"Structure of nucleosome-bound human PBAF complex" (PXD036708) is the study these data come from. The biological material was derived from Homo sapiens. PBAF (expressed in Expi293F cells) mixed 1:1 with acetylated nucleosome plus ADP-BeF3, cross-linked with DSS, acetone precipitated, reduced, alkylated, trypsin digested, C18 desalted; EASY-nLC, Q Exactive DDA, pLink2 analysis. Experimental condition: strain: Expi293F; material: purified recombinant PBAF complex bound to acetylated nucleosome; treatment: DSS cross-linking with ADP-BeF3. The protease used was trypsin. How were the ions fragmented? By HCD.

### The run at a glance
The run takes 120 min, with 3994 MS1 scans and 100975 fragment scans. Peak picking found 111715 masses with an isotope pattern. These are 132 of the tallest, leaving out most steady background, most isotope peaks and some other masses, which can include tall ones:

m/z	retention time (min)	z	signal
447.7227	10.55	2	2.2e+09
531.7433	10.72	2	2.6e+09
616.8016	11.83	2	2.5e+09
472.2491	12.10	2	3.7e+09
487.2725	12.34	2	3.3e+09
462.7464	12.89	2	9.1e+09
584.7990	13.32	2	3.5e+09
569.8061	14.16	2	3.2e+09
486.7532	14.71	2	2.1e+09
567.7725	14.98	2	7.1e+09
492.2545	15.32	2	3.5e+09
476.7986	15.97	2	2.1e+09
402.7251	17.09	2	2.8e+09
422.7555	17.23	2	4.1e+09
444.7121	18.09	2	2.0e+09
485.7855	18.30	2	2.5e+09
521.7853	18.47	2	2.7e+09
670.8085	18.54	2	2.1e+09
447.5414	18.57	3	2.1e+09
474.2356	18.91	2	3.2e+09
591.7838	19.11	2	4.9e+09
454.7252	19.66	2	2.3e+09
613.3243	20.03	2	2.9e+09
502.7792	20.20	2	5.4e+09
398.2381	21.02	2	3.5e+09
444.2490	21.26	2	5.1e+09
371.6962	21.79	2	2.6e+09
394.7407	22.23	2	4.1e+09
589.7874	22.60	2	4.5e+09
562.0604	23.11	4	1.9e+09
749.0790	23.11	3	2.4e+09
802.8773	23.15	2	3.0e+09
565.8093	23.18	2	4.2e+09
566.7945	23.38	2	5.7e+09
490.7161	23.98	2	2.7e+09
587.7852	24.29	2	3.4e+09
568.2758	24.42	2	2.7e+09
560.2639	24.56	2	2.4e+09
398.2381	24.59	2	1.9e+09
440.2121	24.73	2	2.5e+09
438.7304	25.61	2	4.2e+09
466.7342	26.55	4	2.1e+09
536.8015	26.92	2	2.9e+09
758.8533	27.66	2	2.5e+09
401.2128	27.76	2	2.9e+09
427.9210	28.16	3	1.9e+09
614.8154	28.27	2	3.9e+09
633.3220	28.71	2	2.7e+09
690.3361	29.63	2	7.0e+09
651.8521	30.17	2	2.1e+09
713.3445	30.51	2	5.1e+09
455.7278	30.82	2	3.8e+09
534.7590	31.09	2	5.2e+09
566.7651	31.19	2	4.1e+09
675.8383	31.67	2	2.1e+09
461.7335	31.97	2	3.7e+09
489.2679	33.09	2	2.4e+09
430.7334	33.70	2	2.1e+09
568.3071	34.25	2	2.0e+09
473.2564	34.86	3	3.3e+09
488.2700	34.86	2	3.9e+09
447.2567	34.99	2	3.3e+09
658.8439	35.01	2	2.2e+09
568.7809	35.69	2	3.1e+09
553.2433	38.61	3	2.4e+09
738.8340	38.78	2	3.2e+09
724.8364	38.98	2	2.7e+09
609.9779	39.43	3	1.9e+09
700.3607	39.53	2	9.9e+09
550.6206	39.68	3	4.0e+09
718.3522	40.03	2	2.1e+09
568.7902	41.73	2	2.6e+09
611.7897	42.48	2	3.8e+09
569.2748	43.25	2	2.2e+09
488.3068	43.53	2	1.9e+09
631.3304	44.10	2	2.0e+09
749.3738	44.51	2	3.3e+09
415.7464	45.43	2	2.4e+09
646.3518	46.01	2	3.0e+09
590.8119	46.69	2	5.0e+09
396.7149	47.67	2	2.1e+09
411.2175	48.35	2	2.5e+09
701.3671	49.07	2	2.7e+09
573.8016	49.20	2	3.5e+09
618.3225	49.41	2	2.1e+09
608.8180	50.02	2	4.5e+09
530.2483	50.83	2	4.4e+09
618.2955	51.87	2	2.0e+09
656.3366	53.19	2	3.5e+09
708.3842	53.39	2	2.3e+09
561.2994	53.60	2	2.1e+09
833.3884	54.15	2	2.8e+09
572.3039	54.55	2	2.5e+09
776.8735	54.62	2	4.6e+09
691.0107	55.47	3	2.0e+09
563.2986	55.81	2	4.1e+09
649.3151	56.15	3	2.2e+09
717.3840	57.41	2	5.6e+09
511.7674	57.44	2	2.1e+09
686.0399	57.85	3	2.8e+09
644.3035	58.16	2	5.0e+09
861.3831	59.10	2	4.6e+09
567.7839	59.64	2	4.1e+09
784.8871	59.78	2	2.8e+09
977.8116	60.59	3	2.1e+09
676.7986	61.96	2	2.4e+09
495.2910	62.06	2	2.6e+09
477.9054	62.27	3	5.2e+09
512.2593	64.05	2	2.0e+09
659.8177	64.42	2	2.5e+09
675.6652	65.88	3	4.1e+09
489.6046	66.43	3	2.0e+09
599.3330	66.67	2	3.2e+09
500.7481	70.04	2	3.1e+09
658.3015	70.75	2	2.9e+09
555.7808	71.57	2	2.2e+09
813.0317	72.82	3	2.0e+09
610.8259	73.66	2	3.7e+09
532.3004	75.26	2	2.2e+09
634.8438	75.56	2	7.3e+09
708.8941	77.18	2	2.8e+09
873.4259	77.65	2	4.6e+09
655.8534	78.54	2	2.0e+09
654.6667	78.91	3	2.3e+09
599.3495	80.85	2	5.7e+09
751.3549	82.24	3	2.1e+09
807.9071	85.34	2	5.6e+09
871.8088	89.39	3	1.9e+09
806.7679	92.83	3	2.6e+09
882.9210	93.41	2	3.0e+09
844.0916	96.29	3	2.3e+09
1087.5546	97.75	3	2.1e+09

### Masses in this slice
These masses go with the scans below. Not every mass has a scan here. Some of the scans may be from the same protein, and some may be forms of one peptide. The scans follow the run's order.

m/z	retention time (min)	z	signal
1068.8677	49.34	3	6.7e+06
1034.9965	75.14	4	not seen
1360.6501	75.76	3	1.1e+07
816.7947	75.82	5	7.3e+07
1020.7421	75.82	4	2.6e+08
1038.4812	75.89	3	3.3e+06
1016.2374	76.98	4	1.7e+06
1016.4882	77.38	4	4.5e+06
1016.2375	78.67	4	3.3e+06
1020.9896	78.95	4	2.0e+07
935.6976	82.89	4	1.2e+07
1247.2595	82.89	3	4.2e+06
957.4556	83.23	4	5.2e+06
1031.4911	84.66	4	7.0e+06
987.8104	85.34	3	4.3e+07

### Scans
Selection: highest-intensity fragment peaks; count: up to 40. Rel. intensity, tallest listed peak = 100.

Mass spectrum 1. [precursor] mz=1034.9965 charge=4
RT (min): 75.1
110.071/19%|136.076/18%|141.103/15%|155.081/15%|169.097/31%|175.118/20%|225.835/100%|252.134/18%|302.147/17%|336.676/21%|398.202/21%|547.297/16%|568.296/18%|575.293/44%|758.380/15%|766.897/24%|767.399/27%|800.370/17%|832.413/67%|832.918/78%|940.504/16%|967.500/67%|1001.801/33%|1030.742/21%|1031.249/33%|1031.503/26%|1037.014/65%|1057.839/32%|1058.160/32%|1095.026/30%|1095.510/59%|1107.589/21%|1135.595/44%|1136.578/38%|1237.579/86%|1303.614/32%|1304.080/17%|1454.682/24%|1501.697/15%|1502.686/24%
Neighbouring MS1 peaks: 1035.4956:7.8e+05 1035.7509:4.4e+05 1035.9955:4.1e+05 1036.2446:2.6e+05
Assigned peaks: 110.071 (Imm-H), 136.076 (Imm-Y), 141.103 (internal AP-CO), 155.081 (internal PG), 169.097 (internal AP), 175.118 (y1), 302.147 (internal PGF), 336.676 (b6(2+)), 398.202 (internal PATQ), 547.297 (a5), 568.296 (b11(2+)), 575.293 (b5), 758.380 (b15-NH3(2+)), 766.897 (b15(2+)), 767.399 (b15(2+) iso1), 800.370 (y6), 832.413 (b16(2+)), 832.918 (b16(2+) iso1), 967.500 (b9), 1030.742 (precursor-NH3(4+)), 1095.026 (y18(2+)), 1107.589 (a11), 1135.595 (b11), 1237.579 (y21(2+)), 1454.682 (y11), 1501.697 (y26(2+))
First choice: RPSYAPPPTPAPATQMPSTPGFVGYNPYSH[Carbamidomethyl]LAYNNYR (confidence 0.35)
Source protein: SWI/SNF-related matrix-associated actin-dependent regulator of chromatin subfamily E member 1 (SMARCE1, Q969G3), if the peptide is right

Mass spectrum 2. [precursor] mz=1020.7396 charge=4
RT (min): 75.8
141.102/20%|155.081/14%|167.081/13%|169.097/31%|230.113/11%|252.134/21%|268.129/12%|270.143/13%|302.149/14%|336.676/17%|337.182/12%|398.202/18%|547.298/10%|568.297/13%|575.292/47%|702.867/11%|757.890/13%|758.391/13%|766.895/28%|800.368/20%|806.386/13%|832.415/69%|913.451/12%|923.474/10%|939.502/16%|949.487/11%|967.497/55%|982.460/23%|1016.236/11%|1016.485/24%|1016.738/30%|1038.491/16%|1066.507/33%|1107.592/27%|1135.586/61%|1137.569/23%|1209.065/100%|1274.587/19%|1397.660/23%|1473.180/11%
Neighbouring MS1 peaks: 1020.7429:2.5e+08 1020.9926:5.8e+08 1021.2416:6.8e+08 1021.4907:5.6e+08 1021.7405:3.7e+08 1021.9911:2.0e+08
Assigned peaks: 141.102 (internal AP-CO), 155.081 (internal PG), 169.097 (internal AP), 230.113 (internal TQ), 252.134 (internal TPA-H2O), 270.143 (internal TPA), 302.149 (internal PGF), 336.676 (b6(2+)), 398.202 (internal PATQ), 547.298 (a5), 568.297 (b11(2+)), 575.292 (b5), 702.867 (b14(2+)), 757.890 (b15-H2O(2+)), 758.391 (b15-H2O(2+) iso1), 766.895 (b15(2+)), 800.368 (y6), 806.386 (y21(3+)), 832.415 (b16(2+)), 913.451 (y7), 939.502 (a9), 949.487 (b9-H2O), 967.497 (b9), 982.460 (y26(3+)), 1016.236 (precursor-H2O(4+)), 1016.485 (precursor-NH3(4+)), 1016.738 (precursor-NH3(4+) iso1), 1038.491 (y28(3+)), 1066.507 (y18(2+)), 1107.592 (a11), 1135.586 (b11), 1209.065 (y21(2+)), 1274.587 (y22(2+)), 1397.660 (y11), 1473.180 (y26(2+))
First choice: RPSYAPPPTPAPATQMPSTPGFVGYNPYSHLAYNNYR (confidence 0.90)
Source protein: SWI/SNF-related matrix-associated actin-dependent regulator of chromatin subfamily E member 1 (SMARCE1, Q969G3)

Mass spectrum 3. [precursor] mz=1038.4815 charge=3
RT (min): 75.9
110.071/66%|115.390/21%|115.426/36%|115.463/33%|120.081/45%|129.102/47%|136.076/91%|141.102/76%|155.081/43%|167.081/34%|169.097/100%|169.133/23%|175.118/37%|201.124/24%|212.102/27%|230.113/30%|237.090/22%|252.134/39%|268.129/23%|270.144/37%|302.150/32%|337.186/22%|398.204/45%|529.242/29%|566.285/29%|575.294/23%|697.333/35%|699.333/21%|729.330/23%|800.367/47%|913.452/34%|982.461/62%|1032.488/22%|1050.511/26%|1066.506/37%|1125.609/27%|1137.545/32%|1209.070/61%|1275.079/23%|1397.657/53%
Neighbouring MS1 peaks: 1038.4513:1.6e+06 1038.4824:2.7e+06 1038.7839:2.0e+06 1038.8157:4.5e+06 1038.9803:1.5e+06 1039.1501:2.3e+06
Against scan 2, this peptide measures about 966.51 Da lighter. The peaks in common include that scan's y6, y7, y11, y18(2+) and y21(2+).
Assigned peaks: 110.071 (Imm-H), 120.081 (Imm-F), 136.076 (Imm-Y), 141.102 (a2), 155.081 (internal PG), 169.097 (b2), 175.118 (y1), 212.102 (internal NP), 230.113 (internal TQ), 252.134 (internal PAT-H2O), 270.144 (internal PAT), 302.150 (internal PGF), 337.186 (b4), 398.204 (internal PATQ), 529.242 (internal PATQM), 697.333 (b7), 699.333 (y11(2+)), 729.330 (y5), 800.367 (y6), 913.452 (y7), 982.461 (b10), 1032.488 (precursor-H2O(3+)), 1050.511 (y8), 1066.506 (y18(2+)), 1137.545 (y9), 1209.070 (y21(2+)), 1397.657 (y11)
First choice: PAPATQMPSTPGFVGYNPYSHLAYNNYR (confidence 0.90)
Source protein: SWI/SNF-related matrix-associated actin-dependent regulator of chromatin subfamily E member 1 (SMARCE1, Q969G3)

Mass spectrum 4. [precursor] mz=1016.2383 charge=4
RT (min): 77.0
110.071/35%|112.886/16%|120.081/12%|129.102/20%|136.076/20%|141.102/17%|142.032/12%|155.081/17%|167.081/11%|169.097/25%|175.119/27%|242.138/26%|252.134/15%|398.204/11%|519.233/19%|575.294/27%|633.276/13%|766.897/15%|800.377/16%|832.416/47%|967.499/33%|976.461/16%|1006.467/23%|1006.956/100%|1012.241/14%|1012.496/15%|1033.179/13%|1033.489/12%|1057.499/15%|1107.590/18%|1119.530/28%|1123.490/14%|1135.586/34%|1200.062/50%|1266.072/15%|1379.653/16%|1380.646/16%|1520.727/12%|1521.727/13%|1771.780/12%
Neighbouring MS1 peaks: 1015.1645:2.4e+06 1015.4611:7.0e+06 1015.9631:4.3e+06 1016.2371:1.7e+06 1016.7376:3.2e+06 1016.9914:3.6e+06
Assigned peaks: 110.071 (Imm-H), 120.081 (Imm-F), 136.076 (Imm-Y), 141.102 (internal AP-CO), 155.081 (internal PG), 169.097 (internal AP), 175.119 (y1), 398.204 (internal PATQ), 575.294 (b5), 766.897 (b15(2+)), 800.377 (y6), 832.416 (b16(2+)), 967.499 (b9), 976.461 (y26(3+)), 1033.489 (y8-NH3), 1057.499 (y18(2+)), 1107.590 (a11), 1119.530 (y9), 1135.586 (b11), 1200.062 (y21(2+)), 1379.653 (y11), 1380.646 (y11 iso1)
First choice: RPSYAPPPTPAPATQMPSTPGFVGYNPYS[Dehydrated]HLAYNNYR (confidence 0.35)
Source protein: SWI/SNF-related matrix-associated actin-dependent regulator of chromatin subfamily E member 1 (SMARCE1, Q969G3), if the peptide is right

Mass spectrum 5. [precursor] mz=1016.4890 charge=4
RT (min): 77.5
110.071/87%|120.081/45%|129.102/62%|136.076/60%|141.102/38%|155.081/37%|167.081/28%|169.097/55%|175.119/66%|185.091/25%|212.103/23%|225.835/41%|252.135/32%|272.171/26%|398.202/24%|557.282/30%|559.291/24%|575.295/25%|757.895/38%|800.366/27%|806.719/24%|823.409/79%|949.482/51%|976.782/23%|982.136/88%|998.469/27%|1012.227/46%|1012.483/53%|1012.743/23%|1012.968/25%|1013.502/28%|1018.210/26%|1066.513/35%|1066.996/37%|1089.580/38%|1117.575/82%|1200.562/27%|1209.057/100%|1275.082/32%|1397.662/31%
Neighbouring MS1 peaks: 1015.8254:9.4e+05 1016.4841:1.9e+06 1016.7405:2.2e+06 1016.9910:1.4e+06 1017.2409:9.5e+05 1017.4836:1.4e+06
Assigned peaks: 110.071 (Imm-H), 120.081 (Imm-F), 136.076 (Imm-Y), 141.102 (internal AP-CO), 155.081 (internal PG), 167.081 (internal PS-H2O), 169.097 (internal AP), 175.119 (y1), 185.091 (internal PS), 212.103 (internal NP), 557.282 (b5-H2O), 559.291 (b11-H2O(2+)), 575.295 (b5), 800.366 (y6), 949.482 (b9-H2O), 976.782 (y26(3+)), 1012.227 (precursor-NH3(4+)), 1012.483 (precursor-NH3(4+) iso1), 1066.513 (y18(2+)), 1117.575 (b11-H2O), 1200.562 (y21-NH3(2+)), 1209.057 (y21(2+)), 1397.662 (y11)
First choice: RPSYAPPPTPAPATQ[Ammonia-loss]MPSTPGFVGYNPYSHLAYNNYR (confidence 0.20) / RPSYAPPPTPAPATQMPSTPGFVGYN[Ammonia-loss]PYSHLAYNNYR (confidence 0.15)
Localization is not certain.
Source protein: SWI/SNF-related matrix-associated actin-dependent regulator of chromatin subfamily E member 1 (SMARCE1, Q969G3), if the peptide is right

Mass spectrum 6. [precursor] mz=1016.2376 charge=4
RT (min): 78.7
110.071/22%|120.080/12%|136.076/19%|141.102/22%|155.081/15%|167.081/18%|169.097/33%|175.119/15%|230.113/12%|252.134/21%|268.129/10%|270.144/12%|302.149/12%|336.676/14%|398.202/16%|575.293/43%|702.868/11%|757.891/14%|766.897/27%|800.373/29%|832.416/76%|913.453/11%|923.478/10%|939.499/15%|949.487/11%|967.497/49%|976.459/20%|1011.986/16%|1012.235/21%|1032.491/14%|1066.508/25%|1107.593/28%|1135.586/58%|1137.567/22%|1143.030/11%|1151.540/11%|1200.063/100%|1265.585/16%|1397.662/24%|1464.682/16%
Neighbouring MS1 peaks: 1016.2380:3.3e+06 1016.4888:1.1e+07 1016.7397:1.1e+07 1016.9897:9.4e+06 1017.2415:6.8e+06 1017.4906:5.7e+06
Assigned peaks: 110.071 (Imm-H), 120.080 (Imm-F), 136.076 (Imm-Y), 141.102 (internal AP-CO), 155.081 (internal PG), 169.097 (internal AP), 175.119 (y1), 230.113 (internal TQ), 252.134 (internal TPA-H2O), 268.129 (internal PST[Dehydrated]), 270.144 (internal TPA), 302.149 (internal PGF), 336.676 (b6(2+)), 398.202 (internal PATQ), 575.293 (b5), 702.868 (b14(2+)), 757.891 (b15-H2O(2+)), 766.897 (b15(2+)), 800.373 (y6), 832.416 (b16(2+)), 913.453 (y7), 939.499 (a9), 949.487 (b9-H2O), 967.497 (b9), 976.459 (y26(3+)), 1011.986 (precursor-NH3(4+)), 1012.235 (precursor-NH3(4+) iso1), 1032.491 (y28(3+)), 1066.508 (y18(2+)), 1107.593 (a11), 1135.586 (b11), 1143.030 (y20-NH3(2+)), 1151.540 (y20(2+)), 1200.063 (y21(2+)), 1265.585 (y22(2+)), 1397.662 (y11)
First choice: RPSYAPPPTPAPATQMPST[Dehydrated]PGFVGYNPYSHLAYNNYR (confidence 0.20) / RPSYAPPPTPAPATQMPS[Dehydrated]TPGFVGYNPYSHLAYNNYR (confidence 0.20)
Localization is not certain.
Source protein: SWI/SNF-related matrix-associated actin-dependent regulator of chromatin subfamily E member 1 (SMARCE1, Q969G3), if the peptide is right

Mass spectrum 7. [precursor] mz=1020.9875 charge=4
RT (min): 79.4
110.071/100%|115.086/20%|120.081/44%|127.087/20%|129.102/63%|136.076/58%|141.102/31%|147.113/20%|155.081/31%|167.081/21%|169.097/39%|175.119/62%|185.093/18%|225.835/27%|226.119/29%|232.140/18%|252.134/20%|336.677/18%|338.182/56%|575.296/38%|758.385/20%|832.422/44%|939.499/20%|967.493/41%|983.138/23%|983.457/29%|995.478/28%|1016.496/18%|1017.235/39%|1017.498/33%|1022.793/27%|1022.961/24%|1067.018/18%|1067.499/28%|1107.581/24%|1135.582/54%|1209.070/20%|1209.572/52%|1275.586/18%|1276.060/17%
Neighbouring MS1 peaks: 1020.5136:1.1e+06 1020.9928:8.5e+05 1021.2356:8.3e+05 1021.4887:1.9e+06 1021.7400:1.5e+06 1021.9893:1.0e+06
Assigned peaks: 110.071 (Imm-H), 120.081 (Imm-F), 127.087 (internal PG-CO), 136.076 (Imm-Y), 141.102 (internal AP-CO), 155.081 (internal PG), 167.081 (internal PS-H2O), 169.097 (internal AP), 175.119 (y1), 185.093 (internal PS), 336.677 (b6(2+)), 338.182 (y2), 575.296 (b5), 758.385 (b15-NH3(2+)), 832.422 (b16(2+)), 939.499 (a9), 967.493 (b9), 1016.496 (precursor-H2O(4+)), 1135.582 (b11), 1209.572 (y21(2+))
First choice: RPSYAPPPTPAPATQMPSTPGFVGYNPYSHLAYNN[Deamidated]YR (confidence 0.45) / RPSYAPPPTPAPATQMPSTPGFVGYNPYSHLAYNNYR picked at isotope +1 (confidence 0.05)
A deamidated peptide is hard to tell from a heavier isotope of the unmodified one.
Source protein: SWI/SNF-related matrix-associated actin-dependent regulator of chromatin subfamily E member 1 (SMARCE1, Q969G3), if the peptide is right

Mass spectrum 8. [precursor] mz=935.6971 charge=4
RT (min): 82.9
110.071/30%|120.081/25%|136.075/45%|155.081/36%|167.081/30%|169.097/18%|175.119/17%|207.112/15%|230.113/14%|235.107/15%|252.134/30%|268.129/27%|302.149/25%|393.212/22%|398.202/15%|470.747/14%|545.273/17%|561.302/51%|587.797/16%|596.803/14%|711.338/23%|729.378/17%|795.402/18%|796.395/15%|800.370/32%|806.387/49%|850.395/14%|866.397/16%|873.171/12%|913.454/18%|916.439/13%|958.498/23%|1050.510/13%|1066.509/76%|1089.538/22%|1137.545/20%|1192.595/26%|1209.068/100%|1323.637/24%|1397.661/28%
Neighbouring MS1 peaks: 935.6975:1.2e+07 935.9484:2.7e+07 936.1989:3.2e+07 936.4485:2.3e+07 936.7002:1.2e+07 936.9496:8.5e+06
Against scan 2, the neutral mass is about 340.17 Da lighter. Recurring here: scan 2's y6, y7, y11, y18(2+), y21(2+) and y21(3+). Shifted by that mass: scan 2's b11 to 795.402 (b8 here).
Assigned peaks: 110.071 (Imm-H), 120.081 (Imm-F), 136.075 (Imm-Y), 155.081 (internal PG), 169.097 (internal AP), 175.119 (y1), 207.112 (a2), 230.113 (internal TQ), 235.107 (b2), 302.149 (internal PGF), 393.212 (internal PPPT), 398.202 (internal PATQ), 561.302 (internal PPPTPA), 711.338 (y18(3+)), 795.402 (b8), 800.370 (y6), 806.387 (y21(3+)), 866.397 (y14(2+)), 913.454 (y7), 1050.510 (y8), 1066.509 (y18(2+)), 1137.545 (y9), 1192.595 (b12), 1209.068 (y21(2+)), 1323.637 (b13), 1397.661 (y11)
First choice: YAPPPTPAPATQMPSTPGFVGYNPYSHLAYNNYR (confidence 0.90)
Source protein: SWI/SNF-related matrix-associated actin-dependent regulator of chromatin subfamily E member 1 (SMARCE1, Q969G3)

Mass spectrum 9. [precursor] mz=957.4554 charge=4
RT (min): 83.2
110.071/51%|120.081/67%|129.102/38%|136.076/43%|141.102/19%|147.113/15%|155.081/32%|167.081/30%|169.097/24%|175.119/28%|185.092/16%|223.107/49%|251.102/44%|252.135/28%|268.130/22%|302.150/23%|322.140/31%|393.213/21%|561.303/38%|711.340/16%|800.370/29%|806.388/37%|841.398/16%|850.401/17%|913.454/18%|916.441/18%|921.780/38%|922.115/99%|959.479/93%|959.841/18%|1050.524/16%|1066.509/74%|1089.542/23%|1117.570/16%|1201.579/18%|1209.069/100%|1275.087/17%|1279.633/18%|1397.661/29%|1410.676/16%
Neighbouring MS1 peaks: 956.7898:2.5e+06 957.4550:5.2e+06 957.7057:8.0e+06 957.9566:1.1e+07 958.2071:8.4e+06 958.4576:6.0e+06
Compared with scan 8, the neutral mass is about 87.03 Da heavier. The peaks in common include that scan's y1, y6, y7, y11, y18(2+), y18(3+), y21(2+) and y21(3+). Moved by the same mass: scan 8's b2 to 322.140 (b3 here), b12 to 1279.633 (b13 here), b13 to 1410.676 (b14 here).
Assigned peaks: 110.071 (Imm-H), 120.081 (Imm-F), 136.076 (Imm-Y), 141.102 (internal AP-CO), 155.081 (internal PG), 167.081 (internal PS-H2O), 169.097 (internal AP), 175.119 (y1), 185.092 (internal PS), 223.107 (a2), 251.102 (b2), 302.150 (internal PGF), 322.140 (b3), 393.213 (internal PPPT), 561.303 (internal PPPTPA), 711.340 (y18(3+)), 800.370 (y6), 806.388 (y21(3+)), 913.454 (y7), 1050.524 (b11), 1066.509 (y18(2+)), 1209.069 (y21(2+)), 1279.633 (b13), 1397.661 (y11), 1410.676 (b14)
First choice: SYAPPPTPAPATQMPSTPGFVGYNPYSHLAYNNYR (confidence 0.90)
Source protein: SWI/SNF-related matrix-associated actin-dependent regulator of chromatin subfamily E member 1 (SMARCE1, Q969G3)

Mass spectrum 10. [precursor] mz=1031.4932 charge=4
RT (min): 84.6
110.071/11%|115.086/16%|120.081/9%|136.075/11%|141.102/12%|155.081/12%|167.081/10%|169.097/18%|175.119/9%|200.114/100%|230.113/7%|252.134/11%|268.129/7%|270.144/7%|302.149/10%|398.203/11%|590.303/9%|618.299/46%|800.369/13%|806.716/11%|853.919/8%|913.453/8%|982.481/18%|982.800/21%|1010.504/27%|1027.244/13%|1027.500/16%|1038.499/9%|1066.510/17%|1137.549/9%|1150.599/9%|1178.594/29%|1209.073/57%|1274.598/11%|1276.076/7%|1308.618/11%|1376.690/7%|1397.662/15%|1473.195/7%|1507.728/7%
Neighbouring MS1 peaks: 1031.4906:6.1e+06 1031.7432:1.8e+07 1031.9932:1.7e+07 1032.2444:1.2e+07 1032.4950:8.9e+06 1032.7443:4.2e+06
Assigned peaks: 110.071 (Imm-H), 120.081 (Imm-F), 136.075 (Imm-Y), 141.102 (internal AP-CO), 155.081 (internal PG), 169.097 (internal AP), 175.119 (y1), 200.114 (b1), 230.113 (internal TQ), 252.134 (internal TPA-H2O), 270.144 (internal TPA), 302.149 (internal PGF), 398.203 (internal PATQ), 590.303 (a5), 618.299 (b5), 800.369 (y6), 853.919 (b16(2+)), 913.453 (y7), 1010.504 (b9), 1027.244 (precursor-NH3(4+)), 1027.500 (precursor-NH3(4+) iso1), 1038.499 (y28(3+)), 1066.510 (y18(2+)), 1137.549 (y9), 1150.599 (a11), 1178.594 (b11), 1209.073 (y21(2+)), 1274.598 (y22(2+)), 1308.618 (y36(3+)), 1397.662 (y11), 1473.195 (y26(2+))
First choice: [Carbamyl]-RPSYAPPPTPAPATQMPSTPGFVGYNPYSHLAYNNYR (confidence 0.35)
Source protein: SWI/SNF-related matrix-associated actin-dependent regulator of chromatin subfamily E member 1 (SMARCE1, Q969G3), if the peptide is right

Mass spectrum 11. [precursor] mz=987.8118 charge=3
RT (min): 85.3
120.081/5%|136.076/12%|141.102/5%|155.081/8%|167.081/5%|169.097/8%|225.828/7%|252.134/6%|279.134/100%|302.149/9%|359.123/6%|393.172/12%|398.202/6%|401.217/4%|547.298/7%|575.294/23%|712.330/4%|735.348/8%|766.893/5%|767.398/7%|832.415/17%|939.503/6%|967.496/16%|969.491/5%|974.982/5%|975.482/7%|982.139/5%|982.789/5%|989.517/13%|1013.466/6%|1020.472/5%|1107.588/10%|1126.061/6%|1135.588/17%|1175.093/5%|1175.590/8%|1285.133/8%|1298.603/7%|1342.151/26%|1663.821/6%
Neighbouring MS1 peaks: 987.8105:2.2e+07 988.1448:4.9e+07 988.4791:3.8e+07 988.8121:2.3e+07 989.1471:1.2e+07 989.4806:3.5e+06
Against scan 2, the neutral mass is about 1118.52 Da lighter. The peaks in common include scan 2's b5, b9, b11, b15(2+) and b16(2+).
Assigned peaks: 120.081 (Imm-F), 136.076 (Imm-Y), 141.102 (internal AP-CO), 155.081 (internal PG), 169.097 (internal AP), 279.134 (y2), 302.149 (internal PGF), 393.172 (y3), 398.202 (internal PATQ), 401.217 (internal PGFV), 547.298 (a5), 575.294 (b5), 712.330 (y6), 766.893 (b15(2+)), 767.398 (b15(2+) iso1), 832.415 (b16(2+)), 939.503 (a9), 967.496 (b9), 974.982 (b19(2+)), 975.482 (b19(2+) iso1), 982.139 (precursor-NH3(3+)), 1013.466 (y9), 1107.588 (a11), 1135.588 (b11), 1175.093 (b23(2+)), 1175.590 (b23(2+) iso1), 1285.133 (b25(2+)), 1298.603 (y12), 1342.151 (b26(2+)), 1663.821 (b16)
First choice: RPSYAPPPTPAPATQMPSTPGFVGYNPY (confidence 0.90)
Source protein: SWI/SNF-related matrix-associated actin-dependent regulator of chromatin subfamily E member 1 (SMARCE1, Q969G3)

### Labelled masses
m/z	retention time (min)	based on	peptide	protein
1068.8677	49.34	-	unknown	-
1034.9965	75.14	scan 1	RPSYAPPPTPAPATQMPSTPGFVGYNPYSH[Carbamidomethyl]LAYNNYR (only a guess)	SMARCE1, if the peptide is right
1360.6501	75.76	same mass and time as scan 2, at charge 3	RPSYAPPPTPAPATQMPSTPGFVGYNPYSHLAYNNYR	SMARCE1
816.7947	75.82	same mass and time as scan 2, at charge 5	RPSYAPPPTPAPATQMPSTPGFVGYNPYSHLAYNNYR	SMARCE1
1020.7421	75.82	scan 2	RPSYAPPPTPAPATQMPSTPGFVGYNPYSHLAYNNYR	SMARCE1
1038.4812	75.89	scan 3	PAPATQMPSTPGFVGYNPYSHLAYNNYR	SMARCE1
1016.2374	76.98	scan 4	RPSYAPPPTPAPATQMPSTPGFVGYNPYS[Dehydrated]HLAYNNYR (only a guess)	SMARCE1, if the peptide is right
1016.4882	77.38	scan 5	RPSYAPPPTPAPATQ[Ammonia-loss]MPSTPGFVGYNPYSHLAYNNYR (only a guess)	SMARCE1, if the peptide is right
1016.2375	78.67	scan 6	RPSYAPPPTPAPATQMPST[Dehydrated]PGFVGYNPYSHLAYNNYR (only a guess)	SMARCE1, if the peptide is right
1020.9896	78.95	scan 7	RPSYAPPPTPAPATQMPSTPGFVGYNPYSHLAYNN[Deamidated]YR (only a guess)	SMARCE1, if the peptide is right
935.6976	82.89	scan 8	YAPPPTPAPATQMPSTPGFVGYNPYSHLAYNNYR	SMARCE1
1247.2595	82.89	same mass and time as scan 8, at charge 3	YAPPPTPAPATQMPSTPGFVGYNPYSHLAYNNYR	SMARCE1
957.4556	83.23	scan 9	SYAPPPTPAPATQMPSTPGFVGYNPYSHLAYNNYR	SMARCE1
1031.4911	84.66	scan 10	[Carbamyl]-RPSYAPPPTPAPATQMPSTPGFVGYNPYSHLAYNNYR (only a guess)	SMARCE1, if the peptide is right
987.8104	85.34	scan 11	RPSYAPPPTPAPATQMPSTPGFVGYNPY	SMARCE1

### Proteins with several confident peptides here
- Scans 2, 3, 8, 9 and 11: 5 peptides of SWI/SNF-related matrix-associated actin-dependent regulator of chromatin subfamily E member 1 (SMARCE1, Q969G3). These scans cover residues 4-40 of its 411 residues. Scans 1, 4, 5, 6, 7 and 10 may belong here too.